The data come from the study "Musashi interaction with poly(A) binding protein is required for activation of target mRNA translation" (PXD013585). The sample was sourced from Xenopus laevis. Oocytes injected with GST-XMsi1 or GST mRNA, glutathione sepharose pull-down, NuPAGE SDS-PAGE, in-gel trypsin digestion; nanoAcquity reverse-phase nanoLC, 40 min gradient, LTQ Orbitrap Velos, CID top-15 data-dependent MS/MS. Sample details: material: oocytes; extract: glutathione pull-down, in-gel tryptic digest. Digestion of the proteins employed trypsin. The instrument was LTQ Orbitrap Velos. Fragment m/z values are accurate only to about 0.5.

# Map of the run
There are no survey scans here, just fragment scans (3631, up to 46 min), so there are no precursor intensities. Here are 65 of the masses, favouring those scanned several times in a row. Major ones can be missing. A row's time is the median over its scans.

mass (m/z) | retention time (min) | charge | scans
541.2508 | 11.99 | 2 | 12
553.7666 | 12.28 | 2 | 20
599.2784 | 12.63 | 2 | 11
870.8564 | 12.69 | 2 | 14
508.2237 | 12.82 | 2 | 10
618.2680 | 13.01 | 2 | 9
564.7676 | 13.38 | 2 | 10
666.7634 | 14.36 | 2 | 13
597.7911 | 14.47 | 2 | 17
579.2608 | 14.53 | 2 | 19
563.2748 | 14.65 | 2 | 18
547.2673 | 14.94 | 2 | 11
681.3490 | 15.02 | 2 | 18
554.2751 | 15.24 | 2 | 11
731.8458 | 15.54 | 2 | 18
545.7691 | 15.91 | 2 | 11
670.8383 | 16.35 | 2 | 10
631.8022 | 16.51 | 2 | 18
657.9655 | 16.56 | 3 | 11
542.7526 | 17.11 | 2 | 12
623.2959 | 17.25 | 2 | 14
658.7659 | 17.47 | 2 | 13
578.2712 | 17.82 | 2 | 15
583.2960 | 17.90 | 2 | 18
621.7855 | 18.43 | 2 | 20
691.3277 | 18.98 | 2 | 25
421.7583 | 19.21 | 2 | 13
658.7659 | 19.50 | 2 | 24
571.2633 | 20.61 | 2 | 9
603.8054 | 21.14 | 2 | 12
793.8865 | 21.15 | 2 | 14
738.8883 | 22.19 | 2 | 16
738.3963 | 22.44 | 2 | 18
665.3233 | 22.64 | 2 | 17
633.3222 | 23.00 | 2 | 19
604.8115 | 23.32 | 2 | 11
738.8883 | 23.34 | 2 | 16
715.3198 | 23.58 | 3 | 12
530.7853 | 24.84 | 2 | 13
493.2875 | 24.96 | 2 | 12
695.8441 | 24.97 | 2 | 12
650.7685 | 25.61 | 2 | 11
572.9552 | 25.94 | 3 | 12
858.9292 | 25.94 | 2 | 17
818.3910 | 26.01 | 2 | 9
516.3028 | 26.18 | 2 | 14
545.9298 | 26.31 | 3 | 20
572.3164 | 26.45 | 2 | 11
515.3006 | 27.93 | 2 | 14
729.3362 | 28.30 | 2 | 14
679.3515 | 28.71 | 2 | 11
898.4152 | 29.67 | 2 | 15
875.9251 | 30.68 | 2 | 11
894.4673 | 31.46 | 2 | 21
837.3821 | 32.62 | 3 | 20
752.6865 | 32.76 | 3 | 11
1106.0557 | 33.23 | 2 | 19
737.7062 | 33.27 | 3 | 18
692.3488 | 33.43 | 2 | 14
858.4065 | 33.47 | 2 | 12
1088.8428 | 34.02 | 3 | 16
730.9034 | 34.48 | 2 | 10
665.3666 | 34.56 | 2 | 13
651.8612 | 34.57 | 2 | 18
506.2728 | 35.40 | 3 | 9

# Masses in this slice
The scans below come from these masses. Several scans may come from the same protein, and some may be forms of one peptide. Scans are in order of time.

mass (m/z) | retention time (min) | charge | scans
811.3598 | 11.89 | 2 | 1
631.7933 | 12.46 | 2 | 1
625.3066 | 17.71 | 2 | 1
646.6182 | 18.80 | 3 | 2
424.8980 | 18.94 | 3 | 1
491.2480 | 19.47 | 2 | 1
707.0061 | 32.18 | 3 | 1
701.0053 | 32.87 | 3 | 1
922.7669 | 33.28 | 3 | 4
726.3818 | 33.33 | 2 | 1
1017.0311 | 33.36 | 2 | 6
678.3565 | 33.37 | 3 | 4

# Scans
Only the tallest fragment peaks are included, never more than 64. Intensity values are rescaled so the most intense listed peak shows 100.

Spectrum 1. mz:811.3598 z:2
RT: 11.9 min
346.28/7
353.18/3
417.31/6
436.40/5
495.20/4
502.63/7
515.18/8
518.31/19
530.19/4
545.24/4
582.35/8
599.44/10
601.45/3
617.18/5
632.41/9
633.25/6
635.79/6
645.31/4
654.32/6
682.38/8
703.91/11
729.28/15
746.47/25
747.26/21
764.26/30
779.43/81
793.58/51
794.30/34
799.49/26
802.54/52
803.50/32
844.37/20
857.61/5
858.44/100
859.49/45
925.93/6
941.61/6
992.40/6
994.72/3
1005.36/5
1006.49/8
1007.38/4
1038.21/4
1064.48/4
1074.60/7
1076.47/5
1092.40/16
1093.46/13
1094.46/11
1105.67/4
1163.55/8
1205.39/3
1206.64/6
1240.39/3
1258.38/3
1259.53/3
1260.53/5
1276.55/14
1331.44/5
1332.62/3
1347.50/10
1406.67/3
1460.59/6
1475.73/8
Marked peaks: 346.28 -> y3; 417.31 -> y4; 518.31 -> y5; 530.19 -> b5; 582.35 -> y11²⁺; 617.18 -> b6; 632.41 -> y6; 703.91 -> y13²⁺; 764.26 -> b7; 802.54 -> precursor-H2O²⁺; 844.37 -> b8-NH3; 858.44 -> y8; 859.49 -> y8 13C; 1074.60 -> y10-H2O; 1076.47 -> a10; 1092.40 -> y10; 1093.46 -> y10 13C; 1163.55 -> y11; 1205.39 -> b11; 1276.55 -> b12; 1347.50 -> b13; 1406.67 -> y13; 1475.73 -> b14
Proposed peptide: NTDQASM[Oxidation]PENTAAQK, 0.99

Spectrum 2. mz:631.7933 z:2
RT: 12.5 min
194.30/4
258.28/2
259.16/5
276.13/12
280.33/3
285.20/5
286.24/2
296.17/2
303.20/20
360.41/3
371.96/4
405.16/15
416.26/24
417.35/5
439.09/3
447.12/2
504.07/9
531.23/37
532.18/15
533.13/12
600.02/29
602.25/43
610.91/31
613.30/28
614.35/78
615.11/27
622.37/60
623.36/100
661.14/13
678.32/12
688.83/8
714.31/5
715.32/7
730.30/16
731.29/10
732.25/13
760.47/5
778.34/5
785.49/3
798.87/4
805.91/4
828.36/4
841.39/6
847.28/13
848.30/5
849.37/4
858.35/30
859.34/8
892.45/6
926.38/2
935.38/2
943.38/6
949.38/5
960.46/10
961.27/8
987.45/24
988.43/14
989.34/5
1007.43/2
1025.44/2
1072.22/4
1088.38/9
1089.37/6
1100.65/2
Marked peaks: 259.16 -> b2-NH3; 276.13 -> b2; 285.20 -> y2-H2O; 303.20 -> y2; 405.16 -> b3; 416.26 -> y3; 417.35 -> y3 13C; 531.23 -> y4; 532.18 -> y4 13C; 533.13 -> b4; 602.25 -> y5; 622.37 -> precursor-H2O²⁺; 661.14 -> b5; 714.31 -> b6-H2O; 715.32 -> b6-NH3; 730.30 -> y6; 731.29 -> y6 13C; 732.25 -> b6; 841.39 -> y7-NH3; 847.28 -> b7; 848.30 -> b7 13C; 858.35 -> y7; 859.34 -> y7 13C; 943.38 -> b8-NH3; 960.46 -> b8; 961.27 -> b8 13C; 987.45 -> y8; 988.43 -> y8 13C; 1088.38 -> b9; 1089.37 -> b9 13C
Proposed peptide: M[Oxidation]QEQQADIQR, 0.99

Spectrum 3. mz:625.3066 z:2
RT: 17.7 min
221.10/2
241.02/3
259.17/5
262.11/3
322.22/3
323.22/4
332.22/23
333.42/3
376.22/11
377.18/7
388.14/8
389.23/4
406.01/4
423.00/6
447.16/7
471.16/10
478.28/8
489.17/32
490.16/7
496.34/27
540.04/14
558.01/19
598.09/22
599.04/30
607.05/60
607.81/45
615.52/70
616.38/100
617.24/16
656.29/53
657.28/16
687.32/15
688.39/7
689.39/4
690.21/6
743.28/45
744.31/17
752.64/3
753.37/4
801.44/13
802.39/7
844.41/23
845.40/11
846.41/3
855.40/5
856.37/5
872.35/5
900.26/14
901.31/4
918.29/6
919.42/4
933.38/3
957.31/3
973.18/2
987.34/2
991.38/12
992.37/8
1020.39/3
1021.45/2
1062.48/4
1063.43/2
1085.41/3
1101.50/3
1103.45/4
Marked peaks: 241.02 -> b2-H2O; 332.22 -> y3; 388.14 -> b3-H2O; 406.01 -> b3; 489.17 -> b4-H2O; 490.16 -> b4-H2O 13C; 496.34 -> y10²⁺; 616.38 -> precursor-H2O²⁺; 656.29 -> y7; 657.28 -> y7 13C; 690.21 -> b7-H2O; 743.28 -> y8; 744.31 -> y8 13C; 844.41 -> y9; 845.40 -> y9 13C; 900.26 -> b9-H2O; 901.31 -> b9-H2O 13C; 918.29 -> b9; 919.42 -> b9 13C; 957.31 -> b10-H2O; 991.38 -> y10; 992.37 -> y10 13C; 1085.41 -> b11-H2O
Proposed peptide: EEFTSGGPIGQK, 0.99

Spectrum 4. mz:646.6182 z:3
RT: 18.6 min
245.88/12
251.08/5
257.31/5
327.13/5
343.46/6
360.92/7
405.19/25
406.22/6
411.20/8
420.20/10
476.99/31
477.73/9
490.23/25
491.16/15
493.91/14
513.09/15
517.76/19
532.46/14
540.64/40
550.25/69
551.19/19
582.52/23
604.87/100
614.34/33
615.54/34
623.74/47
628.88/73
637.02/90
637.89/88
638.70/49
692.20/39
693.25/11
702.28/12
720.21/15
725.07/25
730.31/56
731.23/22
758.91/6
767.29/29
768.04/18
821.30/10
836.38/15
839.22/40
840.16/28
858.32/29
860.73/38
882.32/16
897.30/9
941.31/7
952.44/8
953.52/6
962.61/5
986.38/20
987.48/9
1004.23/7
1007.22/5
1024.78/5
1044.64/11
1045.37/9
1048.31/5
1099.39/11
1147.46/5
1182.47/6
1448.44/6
Marked peaks: 405.19 -> b4; 406.22 -> b4 13C; 420.20 -> y7²⁺; 476.99 -> y8²⁺; 493.91 -> b9²⁺; 540.64 -> y9²⁺; 550.25 -> b10²⁺; 604.87 -> y10²⁺; 615.54 -> b11²⁺; 702.28 -> a7; 730.31 -> b7; 731.23 -> b7 13C; 767.29 -> y13²⁺; 821.30 -> y7-H2O; 839.22 -> y7; 840.16 -> y7 13C; 858.32 -> b8; 860.73 -> y15²⁺; 882.32 -> b16²⁺; 952.44 -> y8; 953.52 -> y8 13C; 986.38 -> b9; 987.48 -> b9 13C; 1099.39 -> b10
Proposed peptide: AM[Oxidation]ADPEVQQIMSDPAM[Dioxidation]R, 0.30; AM[Oxidation]ADPEVQQIM[Dioxidation]SDPAMR, 0.10
Too few site-determining ions to place the modification firmly.

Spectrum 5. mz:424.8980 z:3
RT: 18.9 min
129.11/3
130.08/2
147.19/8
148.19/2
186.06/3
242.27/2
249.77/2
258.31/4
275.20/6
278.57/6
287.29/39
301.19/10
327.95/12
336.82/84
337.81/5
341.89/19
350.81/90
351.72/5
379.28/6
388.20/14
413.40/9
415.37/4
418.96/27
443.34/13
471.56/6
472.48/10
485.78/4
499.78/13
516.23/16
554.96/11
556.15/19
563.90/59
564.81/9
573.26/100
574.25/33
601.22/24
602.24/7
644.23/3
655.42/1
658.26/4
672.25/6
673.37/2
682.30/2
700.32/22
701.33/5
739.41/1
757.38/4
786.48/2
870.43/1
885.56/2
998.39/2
Marked peaks: 147.19 -> y1; 275.20 -> y2; 287.29 -> y5²⁺; 301.19 -> b5²⁺; 336.82 -> y6²⁺; 341.89 -> b6-H2O²⁺; 350.81 -> b6²⁺; 379.28 -> b7²⁺; 388.20 -> y3; 418.96 -> precursor-H2O³⁺; 443.34 -> b8²⁺; 499.78 -> b9²⁺; 516.23 -> y4; 554.96 -> b10-H2O²⁺; 563.90 -> b10²⁺; 573.26 -> y5; 574.25 -> y5 13C; 601.22 -> b5; 602.24 -> b5 13C; 700.32 -> b6; 701.33 -> b6 13C; 757.38 -> b7; 998.39 -> b9
Proposed peptide: LKDDEVGQLQK, 0.99

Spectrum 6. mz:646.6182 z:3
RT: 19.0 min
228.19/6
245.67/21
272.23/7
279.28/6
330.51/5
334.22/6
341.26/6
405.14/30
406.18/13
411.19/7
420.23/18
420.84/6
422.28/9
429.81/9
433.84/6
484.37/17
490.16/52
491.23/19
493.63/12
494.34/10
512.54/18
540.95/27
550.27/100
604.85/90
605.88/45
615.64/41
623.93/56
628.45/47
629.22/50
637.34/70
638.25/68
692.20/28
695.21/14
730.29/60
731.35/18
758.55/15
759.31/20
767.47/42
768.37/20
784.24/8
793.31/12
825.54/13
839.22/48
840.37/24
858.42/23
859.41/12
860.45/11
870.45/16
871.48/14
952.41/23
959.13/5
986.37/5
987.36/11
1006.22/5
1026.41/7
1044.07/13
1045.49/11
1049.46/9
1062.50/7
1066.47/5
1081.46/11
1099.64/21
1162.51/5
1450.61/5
Marked peaks: 272.23 -> b3-H2O; 405.14 -> b4; 420.23 -> y7²⁺; 420.84 -> b8-H2O²⁺; 429.81 -> b8²⁺; 493.63 -> b9²⁺; 540.95 -> y9²⁺; 550.27 -> b10²⁺; 604.85 -> y10²⁺; 615.64 -> b11²⁺; 730.29 -> b7; 731.35 -> b7 13C; 758.55 -> y13-H2O²⁺; 767.47 -> y13²⁺; 839.22 -> y7; 858.42 -> b8; 859.41 -> b8 13C; 952.41 -> y8; 986.37 -> b9; 1062.50 -> y9-H2O; 1081.46 -> b10-H2O; 1099.64 -> b10
Proposed peptide: AM[Oxidation]ADPEVQQIMSDPAM[Dioxidation]R, 0.30; AM[Oxidation]ADPEVQQIM[Dioxidation]SDPAMR, 0.05
Too few site-determining ions to place the modification firmly.

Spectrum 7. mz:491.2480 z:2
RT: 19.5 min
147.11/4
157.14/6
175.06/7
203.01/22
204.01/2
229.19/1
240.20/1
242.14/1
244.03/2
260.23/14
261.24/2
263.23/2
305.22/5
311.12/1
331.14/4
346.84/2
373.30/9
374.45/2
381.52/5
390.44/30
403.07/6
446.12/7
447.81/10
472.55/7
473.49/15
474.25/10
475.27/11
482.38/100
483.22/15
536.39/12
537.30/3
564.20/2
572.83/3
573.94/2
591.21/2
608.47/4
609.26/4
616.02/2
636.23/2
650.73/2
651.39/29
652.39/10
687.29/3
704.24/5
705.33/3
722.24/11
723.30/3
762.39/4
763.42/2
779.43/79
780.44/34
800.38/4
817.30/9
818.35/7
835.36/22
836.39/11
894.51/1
Marked peaks: 147.11 -> y1; 175.06 -> a2; 203.01 -> b2; 260.23 -> y2; 331.14 -> b3; 373.30 -> y3; 374.45 -> y3 13C; 390.44 -> y6²⁺; 446.12 -> b4; 447.81 -> y7²⁺; 482.38 -> precursor-H2O²⁺; 536.39 -> y4; 537.30 -> y4 13C; 591.21 -> b5-H2O; 609.26 -> b5; 651.39 -> y5; 652.39 -> y5 13C; 704.24 -> b6-H2O; 722.24 -> b6; 723.30 -> b6 13C; 762.39 -> y6-NH3; 763.42 -> y6-NH3 13C; 779.43 -> y6; 780.44 -> y6 13C; 817.30 -> b7-H2O; 835.36 -> b7; 836.39 -> b7 13C
Proposed peptide: SDQDYLLK, 0.99

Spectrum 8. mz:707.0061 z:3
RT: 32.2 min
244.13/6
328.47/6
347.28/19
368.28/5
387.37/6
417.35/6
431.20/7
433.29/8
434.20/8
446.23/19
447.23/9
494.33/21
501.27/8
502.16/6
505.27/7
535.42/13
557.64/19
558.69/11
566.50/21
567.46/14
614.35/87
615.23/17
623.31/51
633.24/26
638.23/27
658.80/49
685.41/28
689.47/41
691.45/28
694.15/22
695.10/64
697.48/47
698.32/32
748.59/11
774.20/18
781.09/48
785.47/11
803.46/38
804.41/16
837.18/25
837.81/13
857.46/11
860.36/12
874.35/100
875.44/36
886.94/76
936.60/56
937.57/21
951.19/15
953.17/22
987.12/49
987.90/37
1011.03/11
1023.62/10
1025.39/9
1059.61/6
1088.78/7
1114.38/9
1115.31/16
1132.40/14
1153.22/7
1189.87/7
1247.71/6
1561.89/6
Marked peaks: 347.28 -> y3; 446.23 -> y4; 494.33 -> y9²⁺; 557.64 -> b10-H2O²⁺; 566.50 -> b10²⁺; 614.35 -> b11-H2O²⁺; 623.31 -> b11²⁺; 658.80 -> b12²⁺; 774.20 -> b7; 781.09 -> b14²⁺; 785.47 -> y7-H2O; 803.46 -> y7; 804.41 -> y7 13C; 837.18 -> b15²⁺; 874.35 -> y8; 875.44 -> y8 13C; 886.94 -> b16²⁺; 936.60 -> b17²⁺; 987.12 -> b18²⁺; 1088.78 -> y10; 1114.38 -> b10-H2O; 1132.40 -> b10
Proposed peptide: SGDEEQQEQTIAEDLVVTK, 0.90

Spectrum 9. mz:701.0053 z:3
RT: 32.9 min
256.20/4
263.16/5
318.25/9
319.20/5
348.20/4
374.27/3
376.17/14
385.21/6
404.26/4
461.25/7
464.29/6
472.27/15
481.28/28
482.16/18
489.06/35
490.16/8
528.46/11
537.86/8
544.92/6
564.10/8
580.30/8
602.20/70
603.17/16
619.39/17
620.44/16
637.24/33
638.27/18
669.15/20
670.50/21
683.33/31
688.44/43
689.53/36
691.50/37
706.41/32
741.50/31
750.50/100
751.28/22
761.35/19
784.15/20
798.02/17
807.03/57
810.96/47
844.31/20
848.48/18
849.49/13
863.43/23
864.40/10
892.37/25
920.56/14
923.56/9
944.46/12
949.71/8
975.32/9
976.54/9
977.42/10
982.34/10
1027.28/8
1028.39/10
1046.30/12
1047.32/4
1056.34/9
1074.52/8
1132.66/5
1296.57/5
Marked peaks: 263.16 -> b2; 318.25 -> y3; 348.20 -> a3; 376.17 -> b3; 461.25 -> a4; 481.28 -> y4; 489.06 -> b4; 490.16 -> b4 13C; 580.30 -> y5; 602.20 -> b5; 603.17 -> b5 13C; 637.24 -> y6; 638.27 -> y6 13C; 683.33 -> b12²⁺; 741.50 -> y14-H2O²⁺; 750.50 -> y14²⁺; 761.35 -> b14²⁺; 798.02 -> y15-H2O²⁺; 807.03 -> y15²⁺; 810.96 -> b15²⁺; 863.43 -> y16²⁺; 892.37 -> b16²⁺; 949.71 -> b17²⁺
Proposed peptide: DM[Oxidation]IILPEM[Dioxidation]VGSMVGVYNGK, 0.30; DM[Oxidation]IILPEMVGSM[Dioxidation]VGVYNGK, 0.05
Too few site-determining ions to place the modification firmly.

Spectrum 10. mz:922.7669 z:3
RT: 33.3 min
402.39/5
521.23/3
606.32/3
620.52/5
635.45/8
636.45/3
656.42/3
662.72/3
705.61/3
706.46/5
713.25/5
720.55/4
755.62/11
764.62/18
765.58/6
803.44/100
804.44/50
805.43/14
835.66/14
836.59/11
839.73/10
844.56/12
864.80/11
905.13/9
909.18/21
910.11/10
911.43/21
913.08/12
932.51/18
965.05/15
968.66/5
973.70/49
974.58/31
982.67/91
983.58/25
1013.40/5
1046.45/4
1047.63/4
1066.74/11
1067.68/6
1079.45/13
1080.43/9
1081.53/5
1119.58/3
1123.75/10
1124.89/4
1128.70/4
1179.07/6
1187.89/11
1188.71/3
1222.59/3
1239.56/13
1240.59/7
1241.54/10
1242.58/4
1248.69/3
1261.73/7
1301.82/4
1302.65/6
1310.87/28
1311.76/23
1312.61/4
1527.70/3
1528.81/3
Marked peaks: 402.39 -> y7²⁺; 521.23 -> y4; 620.52 -> y10²⁺; 635.45 -> y5; 636.45 -> y5 13C; 706.46 -> y6; 755.62 -> b14-H2O²⁺; 764.62 -> b14²⁺; 803.44 -> y7; 804.44 -> y7 13C; 844.56 -> b15²⁺; 909.18 -> b16-H2O²⁺; 913.08 -> y16²⁺; 932.51 -> y8; 973.70 -> b17-H2O²⁺; 982.67 -> b17²⁺; 1066.74 -> b19²⁺; 1079.45 -> y9; 1080.43 -> y9 13C; 1123.75 -> b20²⁺; 1128.70 -> b10; 1187.89 -> b21²⁺; 1222.59 -> y10-NH3; 1239.56 -> y10; 1240.59 -> y10 13C; 1241.54 -> b11; 1242.58 -> b11 13C; 1310.87 -> b23²⁺; 1527.70 -> b14; 1528.81 -> b14 13C
Proposed peptide: AYHEQLTVADITNAC[Carbamidomethyl]FEPANQM[Oxidation]VK, 0.80; AYHEQLSVAEITNAC[Carbamidomethyl]FEPANQM[Oxidation]VK, 0.15
More than one sequence is compatible with the scan.

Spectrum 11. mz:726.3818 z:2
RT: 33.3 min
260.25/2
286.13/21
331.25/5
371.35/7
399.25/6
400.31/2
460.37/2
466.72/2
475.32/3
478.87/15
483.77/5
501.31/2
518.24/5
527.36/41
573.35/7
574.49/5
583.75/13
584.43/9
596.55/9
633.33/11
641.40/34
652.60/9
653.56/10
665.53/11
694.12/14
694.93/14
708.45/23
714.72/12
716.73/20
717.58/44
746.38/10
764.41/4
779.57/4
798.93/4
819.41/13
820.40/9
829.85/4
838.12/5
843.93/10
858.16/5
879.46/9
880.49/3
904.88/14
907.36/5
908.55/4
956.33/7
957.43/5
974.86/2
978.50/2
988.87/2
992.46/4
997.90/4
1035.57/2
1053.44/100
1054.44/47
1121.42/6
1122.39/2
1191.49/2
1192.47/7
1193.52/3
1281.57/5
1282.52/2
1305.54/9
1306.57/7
Marked peaks: 260.25 -> y2; 286.13 -> b3; 331.25 -> y3; 371.35 -> a4; 399.25 -> b4; 400.31 -> b4 13C; 460.37 -> y4; 478.87 -> y8²⁺; 527.36 -> y9²⁺; 573.35 -> y5; 583.75 -> y10²⁺; 633.33 -> b6; 641.40 -> y11²⁺; 653.56 -> b12²⁺; 717.58 -> precursor-H2O²⁺; 746.38 -> b7-H2O; 764.41 -> b7; 819.41 -> y7; 820.40 -> y7 13C; 879.46 -> b8; 880.49 -> b8 13C; 992.46 -> b9; 1035.57 -> y9-H2O; 1053.44 -> y9; 1054.44 -> y9 13C; 1121.42 -> b10; 1122.39 -> b10 13C; 1192.47 -> b11; 1193.52 -> b11 13C; 1281.57 -> y11; 1282.52 -> y11 13C; 1305.54 -> b12; 1306.57 -> b12 13C
Proposed peptide: AVDLPHMDIEALK, 0.99

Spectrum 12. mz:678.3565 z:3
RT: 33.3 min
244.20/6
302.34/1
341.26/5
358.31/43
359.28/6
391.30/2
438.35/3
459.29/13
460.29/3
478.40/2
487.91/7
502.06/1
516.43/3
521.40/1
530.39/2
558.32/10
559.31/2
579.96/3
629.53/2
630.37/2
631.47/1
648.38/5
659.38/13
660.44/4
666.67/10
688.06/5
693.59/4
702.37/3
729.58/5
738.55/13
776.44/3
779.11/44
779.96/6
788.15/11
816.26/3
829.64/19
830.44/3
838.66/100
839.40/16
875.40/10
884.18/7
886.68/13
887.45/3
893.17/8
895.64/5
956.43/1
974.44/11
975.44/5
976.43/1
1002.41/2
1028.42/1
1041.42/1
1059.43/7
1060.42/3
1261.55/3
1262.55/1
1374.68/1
Marked peaks: 244.20 -> y2; 341.26 -> y3-NH3; 358.31 -> y3; 359.28 -> y3 13C; 391.30 -> b4; 459.29 -> y4; 487.91 -> b10²⁺; 516.43 -> b11²⁺; 530.39 -> y10²⁺; 558.32 -> y5; 559.31 -> y5 13C; 579.96 -> y11²⁺; 630.37 -> b7-H2O; 648.38 -> b7; 659.38 -> y6; 660.44 -> y6 13C; 688.06 -> b14²⁺; 693.59 -> y13²⁺; 729.58 -> b15-H2O²⁺; 738.55 -> b15²⁺; 776.44 -> b8; 788.15 -> b16²⁺; 829.64 -> b17-H2O²⁺; 838.66 -> b17²⁺; 875.40 -> b9; 886.68 -> b18-H2O²⁺; 893.17 -> y18²⁺; 895.64 -> b18²⁺; 974.44 -> b10; 975.44 -> b10 13C; 1059.43 -> y10; 1060.42 -> y10 13C; 1261.55 -> b13; 1262.55 -> b13 13C; 1374.68 -> b14
Proposed peptide: FTAASGIQVVGDDLTVTNPK, 0.80

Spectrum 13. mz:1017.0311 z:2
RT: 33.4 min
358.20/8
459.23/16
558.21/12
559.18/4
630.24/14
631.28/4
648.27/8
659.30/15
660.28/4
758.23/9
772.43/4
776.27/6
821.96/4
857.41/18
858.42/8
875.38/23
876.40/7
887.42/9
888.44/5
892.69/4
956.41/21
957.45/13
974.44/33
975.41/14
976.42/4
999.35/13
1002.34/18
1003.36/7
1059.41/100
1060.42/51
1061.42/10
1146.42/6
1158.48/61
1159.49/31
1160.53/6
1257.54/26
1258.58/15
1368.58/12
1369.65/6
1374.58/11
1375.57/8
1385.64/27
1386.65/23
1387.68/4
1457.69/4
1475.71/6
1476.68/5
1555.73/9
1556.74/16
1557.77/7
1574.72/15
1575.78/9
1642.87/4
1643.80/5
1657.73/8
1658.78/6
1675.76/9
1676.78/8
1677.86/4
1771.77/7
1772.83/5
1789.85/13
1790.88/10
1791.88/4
Marked peaks: 358.20 -> y3; 459.23 -> y4; 558.21 -> y5; 559.18 -> y5 13C; 630.24 -> b7-H2O; 631.28 -> b7-H2O 13C; 648.27 -> b7; 659.30 -> y6; 660.28 -> y6 13C; 758.23 -> b8-H2O; 772.43 -> y7; 776.27 -> b8; 821.96 -> y16²⁺; 857.41 -> b9-H2O; 875.38 -> b9; 876.40 -> b9 13C; 887.42 -> y8; 888.44 -> y8 13C; 956.41 -> b10-H2O; 974.44 -> b10; 975.41 -> b10 13C; 1002.34 -> y9; 1003.36 -> y9 13C; 1059.41 -> y10; 1060.42 -> y10 13C; 1146.42 -> b12; 1158.48 -> y11; 1159.49 -> y11 13C; 1257.54 -> y12; 1258.58 -> y12 13C; 1368.58 -> y13-NH3; 1369.65 -> y13-NH3 13C; 1374.58 -> b14; 1375.57 -> b14 13C; 1385.64 -> y13; 1386.65 -> y13 13C; 1457.69 -> b15-H2O; 1475.71 -> b15; 1476.68 -> b15 13C; 1555.73 -> y15; 1556.74 -> b16-H2O; 1574.72 -> b16; 1575.78 -> b16 13C; 1642.87 -> y16; 1643.80 -> y16 13C; 1657.73 -> b17-H2O; 1675.76 -> b17; 1676.78 -> b17 13C; 1771.77 -> b18-H2O; 1789.85 -> b18; 1790.88 -> b18 13C
Proposed peptide: FTAASGIQVVGDDLTVTNPK, 0.90

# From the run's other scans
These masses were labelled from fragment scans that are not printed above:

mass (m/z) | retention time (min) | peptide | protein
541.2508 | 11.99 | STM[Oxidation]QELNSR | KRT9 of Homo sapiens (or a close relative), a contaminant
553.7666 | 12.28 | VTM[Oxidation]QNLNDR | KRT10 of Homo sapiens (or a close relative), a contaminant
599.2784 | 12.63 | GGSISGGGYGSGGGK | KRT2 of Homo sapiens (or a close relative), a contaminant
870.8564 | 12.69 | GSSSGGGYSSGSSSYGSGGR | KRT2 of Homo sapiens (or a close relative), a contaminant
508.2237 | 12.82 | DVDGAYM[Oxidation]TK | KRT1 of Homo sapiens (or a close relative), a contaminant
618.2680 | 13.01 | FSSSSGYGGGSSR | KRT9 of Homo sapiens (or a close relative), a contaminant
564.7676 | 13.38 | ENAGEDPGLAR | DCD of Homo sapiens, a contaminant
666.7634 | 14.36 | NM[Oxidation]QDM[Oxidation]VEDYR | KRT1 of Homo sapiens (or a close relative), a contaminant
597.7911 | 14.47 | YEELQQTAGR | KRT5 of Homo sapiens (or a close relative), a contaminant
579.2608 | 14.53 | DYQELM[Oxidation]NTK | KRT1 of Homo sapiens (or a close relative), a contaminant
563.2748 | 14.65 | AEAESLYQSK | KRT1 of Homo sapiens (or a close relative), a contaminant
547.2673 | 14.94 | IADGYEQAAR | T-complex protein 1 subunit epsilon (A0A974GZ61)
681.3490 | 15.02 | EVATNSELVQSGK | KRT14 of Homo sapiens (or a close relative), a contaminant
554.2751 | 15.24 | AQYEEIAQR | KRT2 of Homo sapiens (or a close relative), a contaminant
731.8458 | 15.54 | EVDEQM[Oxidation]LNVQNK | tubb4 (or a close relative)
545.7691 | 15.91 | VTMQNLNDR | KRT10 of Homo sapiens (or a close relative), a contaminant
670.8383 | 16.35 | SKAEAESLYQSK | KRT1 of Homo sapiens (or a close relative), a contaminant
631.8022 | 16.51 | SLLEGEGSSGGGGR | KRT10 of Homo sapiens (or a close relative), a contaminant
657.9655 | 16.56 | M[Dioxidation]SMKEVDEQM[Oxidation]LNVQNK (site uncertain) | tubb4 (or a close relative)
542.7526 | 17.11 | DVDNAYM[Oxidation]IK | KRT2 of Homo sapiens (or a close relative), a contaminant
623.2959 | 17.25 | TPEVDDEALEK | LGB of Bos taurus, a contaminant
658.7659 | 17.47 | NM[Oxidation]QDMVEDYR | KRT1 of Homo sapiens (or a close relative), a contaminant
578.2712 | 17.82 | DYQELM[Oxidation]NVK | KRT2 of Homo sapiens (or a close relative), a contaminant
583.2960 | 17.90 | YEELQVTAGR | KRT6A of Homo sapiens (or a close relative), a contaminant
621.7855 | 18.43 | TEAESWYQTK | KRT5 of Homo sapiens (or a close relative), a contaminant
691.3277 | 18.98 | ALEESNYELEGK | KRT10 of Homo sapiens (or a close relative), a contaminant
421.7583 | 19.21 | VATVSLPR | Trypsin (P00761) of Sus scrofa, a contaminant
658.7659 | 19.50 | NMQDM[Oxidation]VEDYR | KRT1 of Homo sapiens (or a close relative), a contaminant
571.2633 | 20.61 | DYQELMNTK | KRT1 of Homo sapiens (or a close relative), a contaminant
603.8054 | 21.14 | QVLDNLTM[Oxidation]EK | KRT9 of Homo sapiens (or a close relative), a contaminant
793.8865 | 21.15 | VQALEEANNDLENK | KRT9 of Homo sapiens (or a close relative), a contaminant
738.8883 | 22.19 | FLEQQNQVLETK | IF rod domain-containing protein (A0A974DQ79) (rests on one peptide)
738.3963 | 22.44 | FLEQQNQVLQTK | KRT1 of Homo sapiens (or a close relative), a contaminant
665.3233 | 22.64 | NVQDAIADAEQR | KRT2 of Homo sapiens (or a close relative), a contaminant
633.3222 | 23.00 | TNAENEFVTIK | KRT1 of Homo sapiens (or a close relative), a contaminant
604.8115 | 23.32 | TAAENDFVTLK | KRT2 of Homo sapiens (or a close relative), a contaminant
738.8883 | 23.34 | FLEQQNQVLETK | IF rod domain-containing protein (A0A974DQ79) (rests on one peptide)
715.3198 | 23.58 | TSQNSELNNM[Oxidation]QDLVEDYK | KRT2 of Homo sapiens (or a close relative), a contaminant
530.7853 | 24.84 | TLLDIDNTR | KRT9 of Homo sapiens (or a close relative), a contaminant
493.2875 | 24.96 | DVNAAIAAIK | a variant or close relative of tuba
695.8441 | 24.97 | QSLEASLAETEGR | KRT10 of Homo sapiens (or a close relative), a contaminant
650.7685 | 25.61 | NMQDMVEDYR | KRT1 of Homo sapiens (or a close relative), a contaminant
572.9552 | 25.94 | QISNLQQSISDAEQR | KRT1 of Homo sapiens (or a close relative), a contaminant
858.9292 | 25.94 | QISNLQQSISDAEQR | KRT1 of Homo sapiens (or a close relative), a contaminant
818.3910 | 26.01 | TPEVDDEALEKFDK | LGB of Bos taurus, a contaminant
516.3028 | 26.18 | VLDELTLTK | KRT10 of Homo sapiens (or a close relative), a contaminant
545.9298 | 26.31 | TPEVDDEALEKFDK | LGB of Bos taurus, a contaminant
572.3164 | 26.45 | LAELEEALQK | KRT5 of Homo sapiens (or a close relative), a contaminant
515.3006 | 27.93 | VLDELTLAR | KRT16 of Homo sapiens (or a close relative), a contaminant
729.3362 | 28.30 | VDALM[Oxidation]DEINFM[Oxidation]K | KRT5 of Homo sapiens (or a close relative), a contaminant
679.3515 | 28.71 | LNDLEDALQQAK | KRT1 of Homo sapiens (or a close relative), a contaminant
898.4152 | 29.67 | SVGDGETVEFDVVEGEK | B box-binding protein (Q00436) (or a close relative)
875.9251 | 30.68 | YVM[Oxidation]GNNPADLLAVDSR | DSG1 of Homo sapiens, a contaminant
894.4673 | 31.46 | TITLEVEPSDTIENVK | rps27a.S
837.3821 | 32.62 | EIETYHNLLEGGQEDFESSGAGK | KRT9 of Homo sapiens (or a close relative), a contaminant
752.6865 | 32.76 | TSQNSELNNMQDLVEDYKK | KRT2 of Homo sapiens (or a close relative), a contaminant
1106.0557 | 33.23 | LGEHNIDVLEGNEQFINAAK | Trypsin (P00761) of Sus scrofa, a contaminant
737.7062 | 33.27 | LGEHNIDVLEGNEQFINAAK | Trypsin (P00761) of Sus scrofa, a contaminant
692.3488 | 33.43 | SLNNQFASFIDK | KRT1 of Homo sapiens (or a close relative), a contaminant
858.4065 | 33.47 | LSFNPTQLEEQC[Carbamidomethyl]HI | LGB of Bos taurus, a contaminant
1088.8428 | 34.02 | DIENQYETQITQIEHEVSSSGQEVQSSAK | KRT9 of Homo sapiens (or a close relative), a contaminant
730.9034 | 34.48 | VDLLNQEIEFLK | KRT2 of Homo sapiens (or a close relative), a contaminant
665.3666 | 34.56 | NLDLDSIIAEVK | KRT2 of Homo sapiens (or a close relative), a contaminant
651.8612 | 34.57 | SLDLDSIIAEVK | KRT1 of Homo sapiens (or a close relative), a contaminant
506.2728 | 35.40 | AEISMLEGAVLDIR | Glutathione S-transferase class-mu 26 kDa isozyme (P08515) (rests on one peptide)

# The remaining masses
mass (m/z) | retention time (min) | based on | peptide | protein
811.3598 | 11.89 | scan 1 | NTDQASM[Oxidation]PENTAAQK | a variant or close relative of myh9.L
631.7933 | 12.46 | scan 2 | M[Oxidation]QEQQADIQR | dctn1
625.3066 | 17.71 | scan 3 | EEFTSGGPIGQK | pafah1b1
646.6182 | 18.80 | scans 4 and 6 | AM[Oxidation]ADPEVQQIMSDPAM[Dioxidation]R (only a guess) | stip1, if the peptide is right
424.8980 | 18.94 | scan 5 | LKDDEVGQLQK | ldhb (or a close relative)
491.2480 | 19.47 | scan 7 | SDQDYLLK | pa2g4.L
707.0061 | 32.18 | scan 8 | SGDEEQQEQTIAEDLVVTK | pa2g4.L
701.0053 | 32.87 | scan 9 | DM[Oxidation]IILPEM[Dioxidation]VGSMVGVYNGK (only a guess) | rps15, if the peptide is right
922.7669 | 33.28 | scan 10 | AYHEQLTVADITNAC[Carbamidomethyl]FEPANQM[Oxidation]VK (uncertain) | tuba, if the peptide is right
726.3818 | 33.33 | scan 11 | AVDLPHMDIEALK | rpl10a
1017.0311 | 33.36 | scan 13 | FTAASGIQVVGDDLTVTNPK | eno1
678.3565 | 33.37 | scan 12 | FTAASGIQVVGDDLTVTNPK (uncertain) | eno1, if the peptide is right

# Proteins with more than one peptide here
- Scans 7 and 8: 2 peptides of Proliferation-associated protein 2G4 (pa2g4.L, Q6GNV0). These scans cover residues 2-20 and 94-101 of its 390 residues.